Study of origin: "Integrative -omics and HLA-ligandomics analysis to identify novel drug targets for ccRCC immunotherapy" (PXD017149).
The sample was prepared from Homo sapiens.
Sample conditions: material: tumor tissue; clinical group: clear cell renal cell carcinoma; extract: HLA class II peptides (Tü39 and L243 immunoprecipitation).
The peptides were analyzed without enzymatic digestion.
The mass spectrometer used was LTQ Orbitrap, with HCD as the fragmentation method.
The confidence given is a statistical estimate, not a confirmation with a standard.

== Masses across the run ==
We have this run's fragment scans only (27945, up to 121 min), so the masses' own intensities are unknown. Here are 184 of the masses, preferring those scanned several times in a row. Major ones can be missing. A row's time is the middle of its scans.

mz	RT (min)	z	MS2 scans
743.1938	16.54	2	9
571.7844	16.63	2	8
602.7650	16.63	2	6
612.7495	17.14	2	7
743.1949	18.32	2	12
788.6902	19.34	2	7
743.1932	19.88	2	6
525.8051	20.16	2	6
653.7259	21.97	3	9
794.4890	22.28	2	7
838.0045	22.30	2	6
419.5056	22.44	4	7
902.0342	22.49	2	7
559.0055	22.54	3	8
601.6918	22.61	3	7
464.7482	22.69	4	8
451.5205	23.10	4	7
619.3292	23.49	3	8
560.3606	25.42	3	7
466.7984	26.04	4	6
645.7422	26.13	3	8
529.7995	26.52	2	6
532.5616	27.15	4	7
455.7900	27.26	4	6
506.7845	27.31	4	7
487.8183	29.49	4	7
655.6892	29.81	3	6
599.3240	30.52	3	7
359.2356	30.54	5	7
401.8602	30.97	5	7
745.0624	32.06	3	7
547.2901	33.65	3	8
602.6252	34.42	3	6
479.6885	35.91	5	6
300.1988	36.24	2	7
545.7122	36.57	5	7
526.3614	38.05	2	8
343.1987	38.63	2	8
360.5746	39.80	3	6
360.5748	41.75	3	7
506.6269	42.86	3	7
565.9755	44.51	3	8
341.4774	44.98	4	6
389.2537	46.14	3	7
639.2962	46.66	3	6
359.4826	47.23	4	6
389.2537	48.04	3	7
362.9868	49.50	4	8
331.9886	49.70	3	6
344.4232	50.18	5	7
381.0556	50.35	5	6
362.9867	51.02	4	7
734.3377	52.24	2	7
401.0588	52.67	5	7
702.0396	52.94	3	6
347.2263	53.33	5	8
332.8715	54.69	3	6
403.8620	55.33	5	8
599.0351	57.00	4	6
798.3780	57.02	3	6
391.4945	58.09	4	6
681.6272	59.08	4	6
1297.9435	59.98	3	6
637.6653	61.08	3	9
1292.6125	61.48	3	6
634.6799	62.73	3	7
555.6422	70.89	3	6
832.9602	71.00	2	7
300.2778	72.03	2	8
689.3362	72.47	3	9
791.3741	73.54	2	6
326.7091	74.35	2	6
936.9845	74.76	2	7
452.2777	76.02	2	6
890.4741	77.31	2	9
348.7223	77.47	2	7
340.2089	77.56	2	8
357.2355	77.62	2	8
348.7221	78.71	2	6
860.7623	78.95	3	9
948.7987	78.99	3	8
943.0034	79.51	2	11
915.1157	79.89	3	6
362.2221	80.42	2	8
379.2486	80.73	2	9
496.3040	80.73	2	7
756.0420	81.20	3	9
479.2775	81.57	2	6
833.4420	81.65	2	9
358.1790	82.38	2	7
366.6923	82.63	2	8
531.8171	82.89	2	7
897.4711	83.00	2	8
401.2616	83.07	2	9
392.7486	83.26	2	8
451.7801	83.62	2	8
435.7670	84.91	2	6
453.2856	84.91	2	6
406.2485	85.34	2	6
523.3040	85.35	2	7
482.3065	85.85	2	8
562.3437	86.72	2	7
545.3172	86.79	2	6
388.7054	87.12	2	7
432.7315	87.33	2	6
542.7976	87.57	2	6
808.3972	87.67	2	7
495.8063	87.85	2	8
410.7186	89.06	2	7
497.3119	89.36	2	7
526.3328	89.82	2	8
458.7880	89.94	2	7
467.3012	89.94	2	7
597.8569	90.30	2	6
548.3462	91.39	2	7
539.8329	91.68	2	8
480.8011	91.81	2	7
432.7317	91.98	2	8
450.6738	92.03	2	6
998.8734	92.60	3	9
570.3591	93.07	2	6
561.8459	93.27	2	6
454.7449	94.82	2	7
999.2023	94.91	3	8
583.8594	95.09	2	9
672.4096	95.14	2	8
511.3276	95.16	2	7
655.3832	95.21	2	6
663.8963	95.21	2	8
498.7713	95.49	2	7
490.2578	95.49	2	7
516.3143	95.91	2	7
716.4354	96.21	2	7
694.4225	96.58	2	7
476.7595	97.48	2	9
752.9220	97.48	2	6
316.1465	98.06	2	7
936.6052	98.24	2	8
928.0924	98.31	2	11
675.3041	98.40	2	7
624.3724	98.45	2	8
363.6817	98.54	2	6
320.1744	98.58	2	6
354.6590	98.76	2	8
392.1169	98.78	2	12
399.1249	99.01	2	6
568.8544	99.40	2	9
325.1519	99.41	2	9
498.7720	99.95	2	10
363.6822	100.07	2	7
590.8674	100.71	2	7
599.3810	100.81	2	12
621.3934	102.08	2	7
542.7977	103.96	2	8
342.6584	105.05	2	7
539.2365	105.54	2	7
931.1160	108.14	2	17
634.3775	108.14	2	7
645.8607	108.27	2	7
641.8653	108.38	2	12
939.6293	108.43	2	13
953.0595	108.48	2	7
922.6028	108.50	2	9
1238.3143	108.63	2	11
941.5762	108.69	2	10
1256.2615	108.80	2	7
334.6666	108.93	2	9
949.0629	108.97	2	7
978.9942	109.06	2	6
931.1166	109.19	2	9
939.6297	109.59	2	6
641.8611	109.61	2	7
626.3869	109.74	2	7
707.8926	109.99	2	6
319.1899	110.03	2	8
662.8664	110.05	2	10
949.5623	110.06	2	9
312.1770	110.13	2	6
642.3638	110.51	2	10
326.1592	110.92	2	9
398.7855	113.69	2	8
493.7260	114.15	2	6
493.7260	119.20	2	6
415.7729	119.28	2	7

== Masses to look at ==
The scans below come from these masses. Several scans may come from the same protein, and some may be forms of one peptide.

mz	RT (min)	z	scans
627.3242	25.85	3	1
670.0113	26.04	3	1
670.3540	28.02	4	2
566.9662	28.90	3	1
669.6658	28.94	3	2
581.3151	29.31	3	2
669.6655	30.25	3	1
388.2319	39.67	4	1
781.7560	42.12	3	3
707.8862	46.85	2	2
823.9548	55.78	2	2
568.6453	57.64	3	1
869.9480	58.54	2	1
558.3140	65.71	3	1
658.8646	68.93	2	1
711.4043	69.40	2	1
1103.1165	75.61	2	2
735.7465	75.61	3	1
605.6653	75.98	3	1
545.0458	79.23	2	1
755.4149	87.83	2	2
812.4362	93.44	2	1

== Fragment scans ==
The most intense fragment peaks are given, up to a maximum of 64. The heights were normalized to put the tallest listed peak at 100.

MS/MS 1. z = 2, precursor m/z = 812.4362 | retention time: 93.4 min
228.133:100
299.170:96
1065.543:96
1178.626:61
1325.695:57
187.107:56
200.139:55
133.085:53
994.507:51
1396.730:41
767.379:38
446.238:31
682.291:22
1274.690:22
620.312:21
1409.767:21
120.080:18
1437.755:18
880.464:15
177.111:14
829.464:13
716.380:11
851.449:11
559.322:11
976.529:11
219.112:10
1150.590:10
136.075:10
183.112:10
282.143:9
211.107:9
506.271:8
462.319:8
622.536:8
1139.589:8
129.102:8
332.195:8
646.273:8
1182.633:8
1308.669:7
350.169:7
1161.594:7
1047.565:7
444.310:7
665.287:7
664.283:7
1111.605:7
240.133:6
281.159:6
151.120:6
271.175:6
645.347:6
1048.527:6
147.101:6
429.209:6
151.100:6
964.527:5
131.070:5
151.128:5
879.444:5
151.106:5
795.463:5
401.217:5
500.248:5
Plausible peptides:
1. NLAFIANLFNRYPA	near certain
Source protein: Plastin-2 (LCP1, P13796)
Explained peaks:
187.107 → y_2+
350.169 → y_3+
506.271 → y_4+
620.312 → y_5+
767.379 → y_6+
880.464 → y_7+
994.507 → y_8+
1065.543 → y_9+
1178.626 → y_10+
1325.695 → y_11+
1396.730 → y_12+
228.133 → b_2+
299.170 → b_3+
446.238 → b_4+
559.322 → b_5+
1274.690 → b_11+
1437.755 → b_12+
1161.594 → y_10-NH3+
1308.669 → y_11-NH3+
211.107 → b_2-NH3+
281.159 → b_3-H2O+
282.143 → b_3-NH3+
429.209 → b_4-NH3+
200.139 → a_2+
271.175 → a_3+
1409.767 → a_12+
219.112 → internal AF
332.195 → internal LAF
120.080 → immonium F
136.075 → immonium Y

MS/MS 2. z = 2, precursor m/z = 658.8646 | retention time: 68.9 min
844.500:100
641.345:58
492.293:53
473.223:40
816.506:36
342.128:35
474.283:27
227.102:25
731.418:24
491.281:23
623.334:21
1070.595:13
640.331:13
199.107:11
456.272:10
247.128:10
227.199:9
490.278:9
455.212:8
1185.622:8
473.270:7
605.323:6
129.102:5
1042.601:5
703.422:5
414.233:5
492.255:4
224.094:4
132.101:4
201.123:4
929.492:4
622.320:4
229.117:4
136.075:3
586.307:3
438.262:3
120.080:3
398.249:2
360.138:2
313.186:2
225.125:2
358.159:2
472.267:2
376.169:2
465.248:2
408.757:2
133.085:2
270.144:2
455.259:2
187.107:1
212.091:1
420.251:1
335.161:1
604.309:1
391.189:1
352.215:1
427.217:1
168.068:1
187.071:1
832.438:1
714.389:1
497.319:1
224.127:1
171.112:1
Plausible peptides:
1. IGARVYALPEDL	near certain
Source protein: Plastin-2 (LCP1, P13796) (or a close relative)
Explained peaks:
132.101 → y_1+
247.128 → y_2+
376.169 → y_3+
473.223 → y_4+
586.307 → y_5+
171.112 → b_2+
398.249 → b_4+
497.319 → b_5+
731.418 → b_7+
844.500 → b_8+
1070.595 → b_10+
1185.622 → b_11+
229.117 → y_2-H2O+
358.159 → y_3-H2O+
455.212 → y_4-H2O+
714.389 → b_7-NH3+
703.422 → a_7+
816.506 → a_8+
1042.601 → a_10+
342.128 → internal PED
490.278 → internal ARVY
136.075 → immonium Y

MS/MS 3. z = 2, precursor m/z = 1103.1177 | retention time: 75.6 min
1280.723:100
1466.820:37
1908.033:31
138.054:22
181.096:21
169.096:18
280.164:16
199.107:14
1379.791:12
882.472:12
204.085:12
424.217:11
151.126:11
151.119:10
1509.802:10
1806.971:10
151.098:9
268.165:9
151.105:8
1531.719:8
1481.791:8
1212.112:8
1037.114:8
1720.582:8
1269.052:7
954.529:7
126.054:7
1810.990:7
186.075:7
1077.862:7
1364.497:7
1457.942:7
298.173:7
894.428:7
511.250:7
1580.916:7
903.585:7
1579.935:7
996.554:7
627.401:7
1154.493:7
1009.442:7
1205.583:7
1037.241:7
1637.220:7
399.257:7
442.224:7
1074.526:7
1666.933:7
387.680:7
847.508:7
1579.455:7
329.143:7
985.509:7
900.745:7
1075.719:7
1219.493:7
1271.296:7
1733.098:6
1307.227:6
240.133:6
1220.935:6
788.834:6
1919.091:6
Plausible peptides:
1. PTVPGSSISVPTAARTQGVPAVL	very likely
Source protein: Host cell factor 1 (HCFC1, P51610)
Explained peaks:
399.257 → y_4+
1280.723 → y_13+
1379.791 → y_14+
1466.820 → y_15+
1666.933 → y_17+
1810.990 → y_19+
1908.033 → y_20+
954.529 → y_20++
199.107 → b_2+
298.173 → b_3+
1806.971 → b_19+
181.096 → b_2-H2O+
280.164 → b_3-H2O+
169.096 → internal PA
268.165 → internal VPA
329.143 → internal PGSS
442.224 → internal PGSSI

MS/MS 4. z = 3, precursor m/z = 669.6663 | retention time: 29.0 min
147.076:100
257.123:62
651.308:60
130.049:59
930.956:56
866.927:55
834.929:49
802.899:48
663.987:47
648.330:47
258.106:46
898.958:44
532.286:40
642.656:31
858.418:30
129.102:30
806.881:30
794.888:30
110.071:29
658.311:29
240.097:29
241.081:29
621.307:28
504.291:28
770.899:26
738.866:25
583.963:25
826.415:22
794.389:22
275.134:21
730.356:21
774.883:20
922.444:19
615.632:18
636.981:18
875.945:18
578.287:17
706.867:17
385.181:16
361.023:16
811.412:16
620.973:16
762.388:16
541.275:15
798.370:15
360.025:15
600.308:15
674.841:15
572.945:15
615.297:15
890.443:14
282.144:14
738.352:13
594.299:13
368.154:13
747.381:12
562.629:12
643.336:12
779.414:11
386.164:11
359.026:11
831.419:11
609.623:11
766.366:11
Plausible peptides:
1. (pyro)-QAVLHM(ox)EQRKQQQQQQ	near certain
Source protein: Nucleobindin-1 (NUCB1, Q02818)
Explained peaks:
147.076 → y_1+
275.134 → y_2+
600.308 → y_9++
738.352 → y_11++
806.881 → y_12++
282.144 → b_3+
532.286 → b_5+
674.841 → b_11++
738.866 → b_12++
802.899 → b_13++
866.927 → b_14++
930.956 → b_15++
130.049 → y_1-NH3+
257.123 → y_2-H2O+
258.106 → y_2-NH3+
385.181 → y_3-H2O+
386.164 → y_3-NH3+
774.883 → y_12-CH4SO++
798.370 → y_12-NH3++
730.356 → b_12-NH3++
794.389 → b_13-NH3++
858.418 → b_14-NH3++
922.444 → b_15-NH3++
504.291 → a_5+
648.330 → p-CH4SO+++
663.987 → p-NH3+++
110.071 → immonium H
794.888 → b_13-NH3++ isotope

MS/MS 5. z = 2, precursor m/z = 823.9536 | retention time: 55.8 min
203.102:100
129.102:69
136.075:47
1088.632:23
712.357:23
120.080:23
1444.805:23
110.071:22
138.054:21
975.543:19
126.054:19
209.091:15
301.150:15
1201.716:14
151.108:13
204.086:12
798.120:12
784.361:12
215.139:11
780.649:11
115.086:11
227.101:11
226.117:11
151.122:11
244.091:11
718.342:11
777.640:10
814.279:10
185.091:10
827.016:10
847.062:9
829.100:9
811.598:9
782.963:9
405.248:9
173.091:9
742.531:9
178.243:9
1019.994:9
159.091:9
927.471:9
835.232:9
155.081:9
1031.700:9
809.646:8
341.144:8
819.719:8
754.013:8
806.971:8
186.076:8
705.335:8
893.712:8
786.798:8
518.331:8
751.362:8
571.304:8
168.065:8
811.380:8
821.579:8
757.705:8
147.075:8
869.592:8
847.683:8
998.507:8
Plausible peptides:
1. IKYIKDDVILNEPS	very likely
Source protein: Integral membrane protein 2B (ITM2B, Q9Y287)
Explained peaks:
203.102 → y_2+
405.248 → b_3+
518.331 → b_4+
975.543 → b_8+
1088.632 → b_9+
1201.716 → b_10+
1444.805 → b_12+
185.091 → y_2-H2O+
341.144 → internal NEP
136.075 → immonium Y

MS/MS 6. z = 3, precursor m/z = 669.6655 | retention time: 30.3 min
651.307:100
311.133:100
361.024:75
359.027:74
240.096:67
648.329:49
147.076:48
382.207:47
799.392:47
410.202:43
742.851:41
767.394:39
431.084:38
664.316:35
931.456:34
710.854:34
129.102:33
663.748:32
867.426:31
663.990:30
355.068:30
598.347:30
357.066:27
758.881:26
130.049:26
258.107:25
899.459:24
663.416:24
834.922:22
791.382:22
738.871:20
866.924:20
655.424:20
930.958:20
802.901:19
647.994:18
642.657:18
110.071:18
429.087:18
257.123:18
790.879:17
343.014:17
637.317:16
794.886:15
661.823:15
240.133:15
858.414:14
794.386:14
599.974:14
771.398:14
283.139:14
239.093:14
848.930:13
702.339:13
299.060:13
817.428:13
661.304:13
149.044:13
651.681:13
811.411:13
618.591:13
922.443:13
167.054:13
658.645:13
Plausible peptides:
1. (pyro)-QQAVLHM(ox)EQRKQQQQQ	near certain
Source protein: Nucleobindin-1 (NUCB1, Q02818)
Explained peaks:
147.076 → y_1+
742.851 → y_11++
799.392 → y_12++
848.930 → y_13++
240.096 → b_2+
311.133 → b_3+
410.202 → b_4+
738.871 → b_12++
802.901 → b_13++
866.924 → b_14++
930.958 → b_15++
130.049 → y_1-NH3+
257.123 → y_2-H2O+
258.107 → y_2-NH3+
710.854 → y_11-CH4SO++
767.394 → y_12-CH4SO++
790.879 → y_12-NH3++
794.386 → b_13-NH3++
858.414 → b_14-NH3++
922.443 → b_15-NH3++
283.139 → a_3+
382.207 → a_4+
648.329 → p-CH4SO+++
663.990 → p-NH3+++
110.071 → immonium H
791.382 → y_12-NH3++ isotope
794.886 → b_13-NH3++ isotope
867.426 → b_14++ isotope
931.456 → b_15++ isotope

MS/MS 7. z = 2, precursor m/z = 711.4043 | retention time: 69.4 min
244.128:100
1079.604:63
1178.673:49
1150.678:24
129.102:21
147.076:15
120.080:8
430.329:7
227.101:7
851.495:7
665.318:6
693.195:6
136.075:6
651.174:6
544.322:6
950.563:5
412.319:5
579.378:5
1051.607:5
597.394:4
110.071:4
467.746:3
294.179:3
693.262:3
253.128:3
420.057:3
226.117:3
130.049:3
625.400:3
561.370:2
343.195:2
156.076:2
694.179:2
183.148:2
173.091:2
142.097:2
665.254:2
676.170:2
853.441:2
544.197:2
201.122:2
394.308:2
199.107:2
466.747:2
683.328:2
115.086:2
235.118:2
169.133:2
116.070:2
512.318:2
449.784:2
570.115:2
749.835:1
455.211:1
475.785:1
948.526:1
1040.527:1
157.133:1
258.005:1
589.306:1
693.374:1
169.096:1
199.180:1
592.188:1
Plausible peptides:
1. LLERLPEVEVPQ	near certain
Source protein: Nucleobindin-1 (NUCB1, Q02818)
Explained peaks:
147.076 → y_1+
244.128 → y_2+
343.195 → y_3+
512.318 → b_4+
625.400 → b_5+
851.495 → b_7+
950.563 → b_8+
475.785 → b_8++
1079.604 → b_9+
1178.673 → b_10+
130.049 → y_1-NH3+
226.117 → y_2-H2O+
227.101 → y_2-NH3+
455.211 → y_4-NH3+
683.328 → y_6-NH3+
589.306 → y_10-H2O++
199.180 → a_2+
1051.607 → a_9+
1150.678 → a_10+

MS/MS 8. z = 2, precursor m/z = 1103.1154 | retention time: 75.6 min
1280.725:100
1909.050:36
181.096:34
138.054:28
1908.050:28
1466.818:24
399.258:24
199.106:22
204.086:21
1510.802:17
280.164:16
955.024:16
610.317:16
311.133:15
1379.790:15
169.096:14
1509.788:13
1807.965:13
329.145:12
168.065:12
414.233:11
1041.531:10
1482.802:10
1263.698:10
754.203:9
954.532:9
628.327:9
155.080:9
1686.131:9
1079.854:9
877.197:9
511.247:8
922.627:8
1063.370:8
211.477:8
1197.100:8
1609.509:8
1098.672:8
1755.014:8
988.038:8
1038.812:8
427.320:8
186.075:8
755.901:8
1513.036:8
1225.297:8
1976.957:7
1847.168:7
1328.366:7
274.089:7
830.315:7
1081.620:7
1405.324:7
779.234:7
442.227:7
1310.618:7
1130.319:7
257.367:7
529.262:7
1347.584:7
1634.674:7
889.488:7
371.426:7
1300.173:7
Same precursor as scan 3 and at about the same time. The peaks in common include scan 3's b_2+, y_4+, y_13+, y_14+, y_15+, y_20+ and y_20++.
Plausible peptides:
1. PTVPGSSISVPTAARTQGVPAVL	very likely
Source protein: Host cell factor 1 (HCFC1, P51610)
Explained peaks:
399.258 → y_4+
1280.725 → y_13+
1379.790 → y_14+
1466.818 → y_15+
1908.050 → y_20+
954.532 → y_20++
199.106 → b_2+
988.038 → b_21++
1263.698 → y_13-NH3+
181.096 → b_2-H2O+
280.164 → b_3-H2O+
329.145 → internal PGSS
442.227 → internal PGSSI
529.262 → internal PGSSIS
1909.050 → y_20+ isotope

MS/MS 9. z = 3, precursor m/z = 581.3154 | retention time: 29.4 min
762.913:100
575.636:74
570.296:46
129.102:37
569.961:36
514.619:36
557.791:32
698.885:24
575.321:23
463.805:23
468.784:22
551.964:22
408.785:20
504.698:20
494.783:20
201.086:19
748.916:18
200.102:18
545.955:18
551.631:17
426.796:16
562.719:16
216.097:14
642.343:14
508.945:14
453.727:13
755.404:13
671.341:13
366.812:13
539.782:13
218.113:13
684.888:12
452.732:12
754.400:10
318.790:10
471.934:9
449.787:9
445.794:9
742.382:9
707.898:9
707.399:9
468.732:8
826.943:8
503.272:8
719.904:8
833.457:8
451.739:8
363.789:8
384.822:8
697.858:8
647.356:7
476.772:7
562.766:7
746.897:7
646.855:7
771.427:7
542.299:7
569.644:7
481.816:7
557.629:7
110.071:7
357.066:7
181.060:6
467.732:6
Plausible peptides:
1. SQGRLEAQKRELQQA	near certain
Source protein: Nucleobindin-1 (NUCB1, Q02818)
Explained peaks:
218.113 → y_2+
216.097 → b_2+
542.299 → b_5+
671.341 → b_6+
742.382 → b_7+
642.343 → b_11++
698.885 → b_12++
762.913 → b_13++
826.943 → b_14++
200.102 → y_2-H2O+
201.086 → y_2-NH3+
755.404 → y_13-NH3++
754.400 → b_13-NH3++
575.636 → p-NH3+++

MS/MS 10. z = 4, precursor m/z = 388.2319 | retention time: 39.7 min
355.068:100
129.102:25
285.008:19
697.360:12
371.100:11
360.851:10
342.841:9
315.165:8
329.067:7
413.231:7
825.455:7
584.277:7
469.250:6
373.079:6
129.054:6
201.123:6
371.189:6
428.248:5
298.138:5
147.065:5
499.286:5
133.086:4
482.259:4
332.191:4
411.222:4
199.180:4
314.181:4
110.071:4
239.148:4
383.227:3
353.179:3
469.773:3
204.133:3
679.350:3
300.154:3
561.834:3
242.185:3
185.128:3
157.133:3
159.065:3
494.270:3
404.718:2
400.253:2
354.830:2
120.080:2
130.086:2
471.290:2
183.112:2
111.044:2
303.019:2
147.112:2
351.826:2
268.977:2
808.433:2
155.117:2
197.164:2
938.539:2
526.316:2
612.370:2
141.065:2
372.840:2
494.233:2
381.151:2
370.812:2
Plausible peptides:
1. KADIALIKIDHQGK	near certain
Source protein: Serine protease HTRA1 (HTRA1, Q92743)
Explained peaks:
147.112 → y_1+
204.133 → y_2+
332.191 → y_3+
469.250 → y_4+
584.277 → y_5+
697.360 → y_6+
825.455 → y_7+
413.231 → y_7++
938.539 → y_8+
469.773 → y_8++
526.316 → y_9++
561.834 → y_10++
315.165 → b_3+
428.248 → b_4+
499.286 → b_5+
612.370 → b_6+
129.102 → y_1-H2O+
130.086 → y_1-NH3+
314.181 → y_3-H2O+
679.350 → y_6-H2O+
808.433 → y_7-NH3+
404.718 → y_7-NH3++
183.112 → b_2-NH3+
298.138 → b_3-NH3+
411.222 → b_4-NH3+
482.259 → b_5-NH3+
400.253 → a_4+
471.290 → a_5+
300.154 → internal ADI
371.189 → internal ADIA
381.151 → internal DHQ
494.233 → internal IDHQ
494.270 → internal KIDH
110.071 → immonium H

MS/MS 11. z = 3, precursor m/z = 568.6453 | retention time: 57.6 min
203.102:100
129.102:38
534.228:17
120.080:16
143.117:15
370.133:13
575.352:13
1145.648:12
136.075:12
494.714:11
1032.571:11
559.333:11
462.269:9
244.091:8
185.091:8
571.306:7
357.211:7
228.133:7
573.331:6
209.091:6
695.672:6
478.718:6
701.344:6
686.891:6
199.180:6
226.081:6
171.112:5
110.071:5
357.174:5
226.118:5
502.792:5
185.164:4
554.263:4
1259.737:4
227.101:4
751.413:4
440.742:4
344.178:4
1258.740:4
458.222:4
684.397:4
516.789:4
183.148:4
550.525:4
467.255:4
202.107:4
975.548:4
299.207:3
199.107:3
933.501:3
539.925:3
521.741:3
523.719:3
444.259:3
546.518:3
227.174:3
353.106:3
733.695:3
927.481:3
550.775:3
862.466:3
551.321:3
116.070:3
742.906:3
Relative to scan 5, the neutral mass is about 57.02 Da heavier. The peaks in common include that scan's y_2+. Moved by the same mass: that scan's b_3+ to 462.269 (b_4+ here), b_4+ to 575.352 (b_5+ here), b_8+ to 1032.571 (b_9+ here), b_9+ to 1145.648 (b_10+ here), b_10+ to 1258.740 (b_11+ here).
Plausible peptides:
1. GIKYIKDDVILNEPS	near certain
Source protein: Integral membrane protein 2B (ITM2B, Q9Y287)
Explained peaks:
203.102 → y_2+
171.112 → b_2+
299.207 → b_3+
462.269 → b_4+
575.352 → b_5+
933.501 → b_8+
467.255 → b_8++
1032.571 → b_9+
516.789 → b_9++
1145.648 → b_10+
573.331 → b_10++
1258.740 → b_11+
686.891 → b_12++
751.413 → b_13++
185.091 → y_2-H2O+
444.259 → b_4-H2O+
742.906 → b_13-NH3++
143.117 → a_2+
199.107 → internal EP-CO
199.180 → internal IL-CO
209.091 → internal EP-H2O
226.081 → internal NE-H2O
227.101 → internal EP
227.174 → internal IL
228.133 → internal LN
244.091 → internal NE
357.174 → internal LNE
357.211 → internal IKD
458.222 → internal KDDV
136.075 → immonium Y
1259.737 → b_11+ isotope

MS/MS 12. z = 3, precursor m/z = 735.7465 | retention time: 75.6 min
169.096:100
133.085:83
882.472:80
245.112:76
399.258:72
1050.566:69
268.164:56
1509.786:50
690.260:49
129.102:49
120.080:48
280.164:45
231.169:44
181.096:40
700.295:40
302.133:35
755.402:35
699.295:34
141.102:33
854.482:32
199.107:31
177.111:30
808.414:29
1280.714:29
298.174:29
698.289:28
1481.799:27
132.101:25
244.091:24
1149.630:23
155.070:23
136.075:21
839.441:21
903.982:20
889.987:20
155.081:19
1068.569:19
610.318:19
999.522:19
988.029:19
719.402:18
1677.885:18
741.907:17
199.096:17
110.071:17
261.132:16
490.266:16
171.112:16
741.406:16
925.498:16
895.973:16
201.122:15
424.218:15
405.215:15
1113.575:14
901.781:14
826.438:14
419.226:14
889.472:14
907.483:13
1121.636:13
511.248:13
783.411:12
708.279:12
Same neutral mass as scan 8, in a different charge state and at about the same time. Shared peaks include scan 8's b_2+, b_21++, y_4+ and y_13+.
Plausible peptides:
1. PTVPGSSISVPTAARTQGVPAVL	very likely
Source protein: Host cell factor 1 (HCFC1, P51610)
Explained peaks:
132.101 → y_1+
231.169 → y_2+
399.258 → y_4+
1280.714 → y_13+
199.107 → b_2+
298.174 → b_3+
925.498 → b_10+
903.982 → b_19++
988.029 → b_21++
181.096 → b_2-H2O+
280.164 → b_3-H2O+
808.414 → b_9-H2O+
907.483 → b_10-H2O+
171.112 → a_2+
268.164 → internal VPA

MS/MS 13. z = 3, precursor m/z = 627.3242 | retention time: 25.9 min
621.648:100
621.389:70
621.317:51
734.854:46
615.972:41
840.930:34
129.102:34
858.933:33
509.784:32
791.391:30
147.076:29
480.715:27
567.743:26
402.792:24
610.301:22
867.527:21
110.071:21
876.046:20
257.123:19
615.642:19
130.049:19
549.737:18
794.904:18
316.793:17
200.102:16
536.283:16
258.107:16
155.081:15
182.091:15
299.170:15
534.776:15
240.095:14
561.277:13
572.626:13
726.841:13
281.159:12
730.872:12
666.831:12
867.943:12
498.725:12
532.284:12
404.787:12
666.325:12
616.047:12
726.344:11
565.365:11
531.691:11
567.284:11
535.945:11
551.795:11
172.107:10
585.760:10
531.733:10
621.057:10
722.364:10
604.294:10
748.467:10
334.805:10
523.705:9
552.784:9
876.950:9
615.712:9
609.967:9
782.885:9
Plausible peptides:
1. QAVLHMEQRKQQQQQ	very likely
Source protein: Nucleobindin-1 (NUCB1, Q02818)
Explained peaks:
147.076 → y_1+
536.283 → y_8++
666.325 → y_10++
734.854 → y_11++
791.391 → y_12++
840.930 → y_13++
200.102 → b_2+
299.170 → b_3+
130.049 → y_1-NH3+
257.123 → y_2-H2O+
258.107 → y_2-NH3+
726.344 → y_11-NH3++
782.885 → y_12-NH3++
182.091 → b_2-H2O+
281.159 → b_3-H2O+
532.284 → b_5-NH3+
730.872 → b_12-NH3++
794.904 → b_13-NH3++
858.933 → b_14-NH3++
172.107 → a_2+
621.317 → p-H2O+++
621.648 → p-NH3+++
110.071 → immonium H
666.831 → y_10++ isotope
726.841 → y_11-NH3++ isotope

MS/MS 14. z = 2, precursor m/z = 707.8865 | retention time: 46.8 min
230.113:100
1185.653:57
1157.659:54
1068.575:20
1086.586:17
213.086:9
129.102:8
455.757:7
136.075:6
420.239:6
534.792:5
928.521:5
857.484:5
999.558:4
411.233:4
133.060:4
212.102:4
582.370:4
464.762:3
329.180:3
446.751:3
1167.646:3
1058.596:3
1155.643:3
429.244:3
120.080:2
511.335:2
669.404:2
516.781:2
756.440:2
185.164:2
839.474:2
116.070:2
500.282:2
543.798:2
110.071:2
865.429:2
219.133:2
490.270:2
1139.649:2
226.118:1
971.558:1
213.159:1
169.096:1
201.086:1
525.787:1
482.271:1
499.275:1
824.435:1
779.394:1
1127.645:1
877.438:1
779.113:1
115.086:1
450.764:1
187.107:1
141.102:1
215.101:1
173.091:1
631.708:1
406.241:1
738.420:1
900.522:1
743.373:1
Plausible peptides:
1. AGRLLASSTAASVPN	near certain
Source protein: Sialoadhesin (SIGLEC1, Q9BZZ2)
Explained peaks:
133.060 → y_1+
230.113 → y_2+
329.180 → y_3+
511.335 → b_5+
582.370 → b_6+
669.404 → b_7+
756.440 → b_8+
857.484 → b_9+
429.244 → b_9++
928.521 → b_10+
464.762 → b_10++
999.558 → b_11+
500.282 → b_11++
1086.586 → b_12+
543.798 → b_12++
1185.653 → b_13+
212.102 → y_2-H2O+
213.086 → y_2-NH3+
738.420 → b_8-H2O+
839.474 → b_9-H2O+
420.239 → b_9-H2O++
455.757 → b_10-H2O++
1068.575 → b_12-H2O+
534.792 → b_12-H2O++
1167.646 → b_13-H2O+
900.522 → a_10+
971.558 → a_11+
1058.596 → a_12+
1157.659 → a_13+
169.096 → internal SV-H2O
173.091 → internal TA
187.107 → internal SV

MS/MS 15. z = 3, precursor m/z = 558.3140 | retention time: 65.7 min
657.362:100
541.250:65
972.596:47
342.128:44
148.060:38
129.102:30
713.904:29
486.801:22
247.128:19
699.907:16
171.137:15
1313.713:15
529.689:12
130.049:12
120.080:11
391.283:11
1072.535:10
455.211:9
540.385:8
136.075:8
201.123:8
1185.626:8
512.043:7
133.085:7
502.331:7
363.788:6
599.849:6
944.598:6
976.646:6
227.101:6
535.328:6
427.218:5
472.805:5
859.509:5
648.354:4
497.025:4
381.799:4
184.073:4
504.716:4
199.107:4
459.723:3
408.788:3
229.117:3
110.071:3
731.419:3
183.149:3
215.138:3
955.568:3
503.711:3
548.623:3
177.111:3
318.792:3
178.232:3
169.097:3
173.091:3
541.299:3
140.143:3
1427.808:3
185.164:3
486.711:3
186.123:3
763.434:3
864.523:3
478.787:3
Plausible peptides:
1. KIGARVYALPEDLVE	near certain
Source protein: Plastin-2 (LCP1, P13796)
Explained peaks:
148.060 → y_1+
247.128 → y_2+
859.509 → b_8+
972.596 → b_9+
486.801 → b_9++
535.328 → b_10++
599.849 → b_11++
1313.713 → b_12+
657.362 → b_12++
713.904 → b_13++
763.434 → b_14++
130.049 → y_1-H2O+
229.117 → y_2-H2O+
177.111 → b_4-NH3++
955.568 → b_9-NH3+
648.354 → b_12-H2O++
944.598 → a_9+
199.107 → internal PE-CO
227.101 → internal PE
342.128 → internal PED
455.211 → internal LPED
136.075 → immonium Y

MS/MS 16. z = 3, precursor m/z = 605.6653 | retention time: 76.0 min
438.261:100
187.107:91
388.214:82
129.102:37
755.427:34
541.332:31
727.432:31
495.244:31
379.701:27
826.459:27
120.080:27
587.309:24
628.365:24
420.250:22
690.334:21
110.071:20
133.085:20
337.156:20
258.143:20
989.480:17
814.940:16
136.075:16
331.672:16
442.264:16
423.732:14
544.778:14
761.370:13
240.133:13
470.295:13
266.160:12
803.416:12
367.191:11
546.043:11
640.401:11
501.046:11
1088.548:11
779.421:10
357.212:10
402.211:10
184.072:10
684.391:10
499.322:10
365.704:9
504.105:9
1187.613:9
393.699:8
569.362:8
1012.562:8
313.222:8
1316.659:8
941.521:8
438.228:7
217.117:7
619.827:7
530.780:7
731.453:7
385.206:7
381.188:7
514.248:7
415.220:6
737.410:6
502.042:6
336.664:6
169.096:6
Plausible peptides:
1. HKYNFIADVVEKIAPA	near certain
Source protein: Serine protease HTRA1 (HTRA1, Q92743)
Explained peaks:
187.107 → y_2+
258.143 → y_3+
499.322 → y_5+
628.365 → y_6+
727.432 → y_7+
941.521 → y_9+
1012.562 → y_10+
266.160 → b_2+
690.334 → b_5+
803.416 → b_6+
402.211 → b_6++
989.480 → b_8+
495.244 → b_8++
1088.548 → b_9+
544.778 → b_9++
1187.613 → b_10+
1316.659 → b_11+
779.421 → b_13++
814.940 → b_14++
169.096 → y_2-H2O+
240.133 → y_3-H2O+
336.664 → b_5-H2O++
337.156 → b_5-NH3++
393.699 → b_6-NH3++
313.222 → internal KIA
357.212 → internal VEK
385.206 → internal ADVV
442.264 → internal EKIA
470.295 → internal VEKI
110.071 → immonium H
120.080 → immonium F
136.075 → immonium Y

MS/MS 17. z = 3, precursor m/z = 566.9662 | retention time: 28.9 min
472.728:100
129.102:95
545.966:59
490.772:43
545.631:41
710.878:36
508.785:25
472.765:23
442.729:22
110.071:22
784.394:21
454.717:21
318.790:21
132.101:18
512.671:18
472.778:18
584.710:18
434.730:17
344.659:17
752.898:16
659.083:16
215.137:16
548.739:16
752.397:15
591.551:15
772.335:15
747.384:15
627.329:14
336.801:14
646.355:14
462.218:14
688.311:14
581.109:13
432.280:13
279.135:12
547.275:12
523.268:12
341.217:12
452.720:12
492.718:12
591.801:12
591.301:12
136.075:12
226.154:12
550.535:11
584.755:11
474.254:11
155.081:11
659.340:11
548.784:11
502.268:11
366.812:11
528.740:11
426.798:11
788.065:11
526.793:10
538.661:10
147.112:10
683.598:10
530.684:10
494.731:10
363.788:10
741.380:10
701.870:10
Plausible peptides:
1. VRHLKTKPSDEEM(ox)L	very likely
Source protein: Acyl-CoA-binding protein (DBI, P07108)
Explained peaks:
132.101 → y_1+
279.135 → y_2+
432.280 → b_7++
646.355 → b_11++
710.878 → b_12++
784.394 → b_13++
215.137 → y_2-CH4SO+
772.335 → y_7-CH4SO+
701.870 → b_12-H2O++
545.631 → p-CH4SO+++
110.071 → immonium H
545.966 → p-CH4SO+++ isotope

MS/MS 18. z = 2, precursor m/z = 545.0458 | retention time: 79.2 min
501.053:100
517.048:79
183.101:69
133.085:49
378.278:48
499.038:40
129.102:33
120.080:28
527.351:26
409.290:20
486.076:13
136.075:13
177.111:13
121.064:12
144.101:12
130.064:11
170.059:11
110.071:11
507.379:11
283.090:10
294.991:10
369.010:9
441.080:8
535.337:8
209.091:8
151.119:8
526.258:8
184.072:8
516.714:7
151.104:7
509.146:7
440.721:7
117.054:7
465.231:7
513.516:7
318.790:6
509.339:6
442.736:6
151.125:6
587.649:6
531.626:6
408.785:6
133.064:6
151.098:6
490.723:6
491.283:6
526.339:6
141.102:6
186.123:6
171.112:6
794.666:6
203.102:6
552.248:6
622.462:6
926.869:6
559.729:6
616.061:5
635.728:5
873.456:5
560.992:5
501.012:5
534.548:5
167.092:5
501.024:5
Plausible peptides: no peptide assigned

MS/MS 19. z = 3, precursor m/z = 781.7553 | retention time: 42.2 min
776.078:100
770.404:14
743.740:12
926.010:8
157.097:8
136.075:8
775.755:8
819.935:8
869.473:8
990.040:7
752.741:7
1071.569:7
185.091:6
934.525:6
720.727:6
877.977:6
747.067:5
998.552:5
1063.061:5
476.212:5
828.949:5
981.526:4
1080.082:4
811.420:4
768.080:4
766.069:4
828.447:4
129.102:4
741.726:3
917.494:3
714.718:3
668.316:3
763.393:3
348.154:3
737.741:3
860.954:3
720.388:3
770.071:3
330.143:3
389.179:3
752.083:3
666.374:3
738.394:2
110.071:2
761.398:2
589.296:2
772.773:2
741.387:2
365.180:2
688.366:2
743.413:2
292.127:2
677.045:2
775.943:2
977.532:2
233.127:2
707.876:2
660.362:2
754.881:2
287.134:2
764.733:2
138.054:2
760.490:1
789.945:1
Plausible peptides:
1. SPYQLVLQHSRLRGRQHGPN	very likely
Source protein: Transforming growth factor-beta-induced protein ig-h3 (TGFBI, Q15582)
Explained peaks:
287.134 → y_3+
707.876 → y_12++
828.447 → y_14++
877.977 → y_15++
934.525 → y_16++
998.552 → y_17++
1080.082 → y_18++
720.388 → y_18+++
752.741 → y_19+++
185.091 → b_2+
348.154 → b_3+
476.212 → b_4+
589.296 → b_5+
688.366 → b_6+
789.945 → b_13++
763.393 → y_13-NH3++
819.935 → y_14-NH3++
869.473 → y_15-NH3++
926.010 → y_16-NH3++
990.040 → y_17-NH3++
1071.569 → y_18-NH3++
330.143 → b_3-H2O+
157.097 → a_2+
775.755 → p-H2O+++
776.078 → p-NH3+++
292.127 → internal YQ
389.179 → internal PYQ
110.071 → immonium H
136.075 → immonium Y
720.727 → y_18+++ isotope
828.949 → y_14++ isotope

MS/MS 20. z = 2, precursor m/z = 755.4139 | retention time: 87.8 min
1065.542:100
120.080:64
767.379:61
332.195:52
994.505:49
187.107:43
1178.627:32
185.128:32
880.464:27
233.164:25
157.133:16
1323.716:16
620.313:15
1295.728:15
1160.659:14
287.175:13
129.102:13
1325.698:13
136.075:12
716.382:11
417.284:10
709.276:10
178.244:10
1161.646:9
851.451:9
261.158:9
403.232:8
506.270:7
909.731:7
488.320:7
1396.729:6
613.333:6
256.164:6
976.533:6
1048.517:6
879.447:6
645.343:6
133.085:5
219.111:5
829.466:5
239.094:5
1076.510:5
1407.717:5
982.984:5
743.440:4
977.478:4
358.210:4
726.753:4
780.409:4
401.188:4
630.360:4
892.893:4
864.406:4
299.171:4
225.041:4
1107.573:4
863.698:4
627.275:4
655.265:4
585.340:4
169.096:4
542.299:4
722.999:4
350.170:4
Compared with scan 1, the neutral mass is about 114.04 Da lighter. Shared peaks include scan 1's y_5+, y_6+, y_7+, y_8+, y_9+, y_10+, y_11+ and y_12+. Shifted by that mass: scan 1's b_3+ to 185.128 (b_2+ here), b_4+ to 332.195 (b_3+ here), b_11+ to 1160.659 (b_10+ here), b_12+ to 1323.716 (b_11+ here).
Plausible peptides:
1. LAFIANLFNRYPA	near certain
Source protein: Plastin-2 (LCP1, P13796)
Explained peaks:
187.107 → y_2+
350.170 → y_3+
506.270 → y_4+
620.313 → y_5+
767.379 → y_6+
880.464 → y_7+
994.505 → y_8+
1065.542 → y_9+
1178.627 → y_10+
1325.698 → y_11+
1396.729 → y_12+
185.128 → b_2+
332.195 → b_3+
630.360 → b_6+
743.440 → b_7+
1160.659 → b_10+
1323.716 → b_11+
169.096 → y_2-H2O+
977.478 → y_8-NH3+
1048.517 → y_9-NH3+
613.333 → b_6-NH3+
157.133 → a_2+
1295.728 → a_11+
219.111 → internal AF
233.164 → internal FI-CO
261.158 → internal FI
299.171 → internal IAN
403.232 → internal AFIA
120.080 → immonium F
136.075 → immonium Y

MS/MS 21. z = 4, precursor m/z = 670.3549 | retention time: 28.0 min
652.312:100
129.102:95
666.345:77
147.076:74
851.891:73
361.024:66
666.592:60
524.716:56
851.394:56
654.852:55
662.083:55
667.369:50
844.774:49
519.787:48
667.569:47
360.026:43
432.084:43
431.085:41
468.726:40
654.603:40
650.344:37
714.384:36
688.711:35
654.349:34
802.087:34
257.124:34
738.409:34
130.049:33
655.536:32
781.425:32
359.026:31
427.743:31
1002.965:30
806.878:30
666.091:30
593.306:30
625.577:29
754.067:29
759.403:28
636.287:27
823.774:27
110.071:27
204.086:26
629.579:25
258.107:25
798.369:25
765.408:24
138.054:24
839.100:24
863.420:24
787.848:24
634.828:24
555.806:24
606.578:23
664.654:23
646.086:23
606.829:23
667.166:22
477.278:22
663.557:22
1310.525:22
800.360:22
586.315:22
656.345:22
Plausible peptides:
1. KRELQQAVLHM(ox)EQRKQQQQQQ	very likely
Source protein: Nucleobindin-1 (NUCB1, Q02818)
Explained peaks:
147.076 → y_1+
806.878 → y_12++
863.420 → y_13++
427.743 → b_7++
477.278 → b_8++
759.403 → b_18+++
802.087 → b_19+++
844.774 → b_20+++
130.049 → y_1-NH3+
257.124 → y_2-H2O+
258.107 → y_2-NH3+
798.369 → y_12-NH3++
654.349 → p-CH4SO++++
666.091 → p-NH3++++
110.071 → immonium H
654.603 → p-CH4SO++++ isotope
654.852 → p-CH4SO++++ 2nd isotope
666.345 → p-NH3++++ isotope
666.592 → p-NH3++++ 2nd isotope

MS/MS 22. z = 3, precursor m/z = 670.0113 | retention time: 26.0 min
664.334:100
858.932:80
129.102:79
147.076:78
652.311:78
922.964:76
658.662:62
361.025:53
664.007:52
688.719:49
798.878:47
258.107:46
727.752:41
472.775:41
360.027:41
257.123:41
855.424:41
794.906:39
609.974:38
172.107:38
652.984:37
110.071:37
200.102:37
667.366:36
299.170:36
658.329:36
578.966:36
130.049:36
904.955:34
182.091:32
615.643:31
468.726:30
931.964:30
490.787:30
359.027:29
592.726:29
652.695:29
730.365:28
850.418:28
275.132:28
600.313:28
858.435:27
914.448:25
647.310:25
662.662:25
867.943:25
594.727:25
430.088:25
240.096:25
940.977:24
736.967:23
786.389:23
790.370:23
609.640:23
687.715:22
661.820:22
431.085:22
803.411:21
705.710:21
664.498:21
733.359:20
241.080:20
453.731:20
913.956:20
Against scan 13, this peptide measures about 128.06 Da heavier. The peaks in common include scan 13's b_2+, b_3+ and y_1+. Shifted by that mass, divided by the ion's charge: scan 13's y_8++ to 600.313 (y_9++ here), y_10++ to 730.365 (y_11++ here), y_11++ to 798.878 (y_12++ here), y_12++ to 855.424 (y_13++ here), y_13++ to 904.955 (y_14++ here).
Plausible peptides:
1. QAVLHMEQRKQQQQQQ	near certain
Source protein: Nucleobindin-1 (NUCB1, Q02818)
Explained peaks:
147.076 → y_1+
275.132 → y_2+
600.313 → y_9++
730.365 → y_11++
798.878 → y_12++
855.424 → y_13++
904.955 → y_14++
200.102 → b_2+
299.170 → b_3+
803.411 → b_13++
130.049 → y_1-NH3+
257.123 → y_2-H2O+
258.107 → y_2-NH3+
790.370 → y_12-NH3++
931.964 → y_15-NH3++
182.091 → b_2-H2O+
794.906 → b_13-NH3++
858.435 → b_14-H2O++
858.932 → b_14-NH3++
922.964 → b_15-NH3++
172.107 → a_2+
664.007 → p-H2O+++
664.334 → p-NH3+++
110.071 → immonium H

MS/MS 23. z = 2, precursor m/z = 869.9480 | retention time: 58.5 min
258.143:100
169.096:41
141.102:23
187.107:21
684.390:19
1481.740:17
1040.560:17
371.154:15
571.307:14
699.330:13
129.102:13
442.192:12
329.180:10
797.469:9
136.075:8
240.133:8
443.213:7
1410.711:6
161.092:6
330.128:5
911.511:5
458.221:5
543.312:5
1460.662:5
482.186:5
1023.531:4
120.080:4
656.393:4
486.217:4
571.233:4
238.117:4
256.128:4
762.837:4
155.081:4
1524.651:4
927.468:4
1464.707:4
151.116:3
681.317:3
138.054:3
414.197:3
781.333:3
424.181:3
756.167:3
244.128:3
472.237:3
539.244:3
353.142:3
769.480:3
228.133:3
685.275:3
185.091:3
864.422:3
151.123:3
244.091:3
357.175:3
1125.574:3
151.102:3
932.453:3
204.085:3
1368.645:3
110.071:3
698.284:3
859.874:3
Plausible peptides:
1. IKDDVILNEPSADAPAA	near certain
Source protein: Integral membrane protein 2B (ITM2B, Q9Y287)
Explained peaks:
161.092 → y_2+
258.143 → y_3+
329.180 → y_4+
699.330 → y_8+
472.237 → b_4+
571.307 → b_5+
684.390 → b_6+
797.469 → b_7+
911.511 → b_8+
1040.560 → b_9+
1410.711 → b_13+
1481.740 → b_14+
240.133 → y_3-H2O+
681.317 → y_8-H2O+
1023.531 → b_9-NH3+
1464.707 → b_14-NH3+
543.312 → a_5+
656.393 → a_6+
769.480 → a_7+
141.102 → internal AP-CO
169.096 → internal AP
185.091 → internal PS
228.133 → internal LN
238.117 → internal PSA-H2O
244.091 → internal NE
244.128 → internal KD
256.128 → internal PSA
330.128 → internal DDV
357.175 → internal LNE
371.154 → internal PSAD
442.192 → internal PSADA
443.213 → internal DDVI
458.221 → internal KDDV
539.244 → internal PSADAP

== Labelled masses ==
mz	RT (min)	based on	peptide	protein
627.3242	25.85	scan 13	QAVLHMEQRKQQQQQ	NUCB1
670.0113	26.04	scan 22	QAVLHMEQRKQQQQQQ	NUCB1
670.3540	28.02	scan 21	KRELQQAVLHM(ox)EQRKQQQQQQ	NUCB1
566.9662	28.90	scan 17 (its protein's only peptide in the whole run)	VRHLKTKPSDEEM(ox)L	DBI (rests on one peptide)
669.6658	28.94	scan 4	(pyro)-QAVLHM(ox)EQRKQQQQQQ	NUCB1
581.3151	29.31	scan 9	SQGRLEAQKRELQQA	NUCB1
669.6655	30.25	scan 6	(pyro)-QQAVLHM(ox)EQRKQQQQQ	NUCB1
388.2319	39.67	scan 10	KADIALIKIDHQGK	HTRA1
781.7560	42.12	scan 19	SPYQLVLQHSRLRGRQHGPN	TGFBI
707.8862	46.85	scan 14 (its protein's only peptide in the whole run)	AGRLLASSTAASVPN	SIGLEC1 (rests on one peptide)
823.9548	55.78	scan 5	IKYIKDDVILNEPS	ITM2B
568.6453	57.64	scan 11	GIKYIKDDVILNEPS	ITM2B
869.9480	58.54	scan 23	IKDDVILNEPSADAPAA	ITM2B
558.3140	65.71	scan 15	KIGARVYALPEDLVE	LCP1
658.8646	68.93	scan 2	IGARVYALPEDL	LCP1 (or a close relative)
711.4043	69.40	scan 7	LLERLPEVEVPQ	NUCB1
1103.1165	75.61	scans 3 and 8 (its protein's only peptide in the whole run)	PTVPGSSISVPTAARTQGVPAVL	HCFC1 (rests on one peptide)
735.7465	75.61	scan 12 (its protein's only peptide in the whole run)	PTVPGSSISVPTAARTQGVPAVL	HCFC1 (rests on one peptide)
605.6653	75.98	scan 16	HKYNFIADVVEKIAPA	HTRA1
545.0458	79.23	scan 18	unassigned	-
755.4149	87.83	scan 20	LAFIANLFNRYPA	LCP1
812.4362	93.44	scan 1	NLAFIANLFNRYPA	LCP1

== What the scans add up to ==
- Scans 1, 2, 15 and 20: 4 peptides of Plastin-2 (LCP1, P13796). These scans cover residues 363-376 and 592-606 of its 627 residues. 1 of the peptides could also come from a close relative.
- Scans 4, 6, 7, 9, 13, 21 and 22: 6 peptides of Nucleobindin-1 (NUCB1, Q02818). These scans cover residues 378-406 and 448-459 of its 461 residues.
- Scans 5, 11 and 23: 3 peptides of Integral membrane protein 2B (ITM2B, Q9Y287). These scans cover residues 90-110 of its 266 residues.
- Scans 10 and 16: 2 peptides of Serine protease HTRA1 (HTRA1, Q92743). These scans cover residues 167-182 and 248-261 of its 480 residues.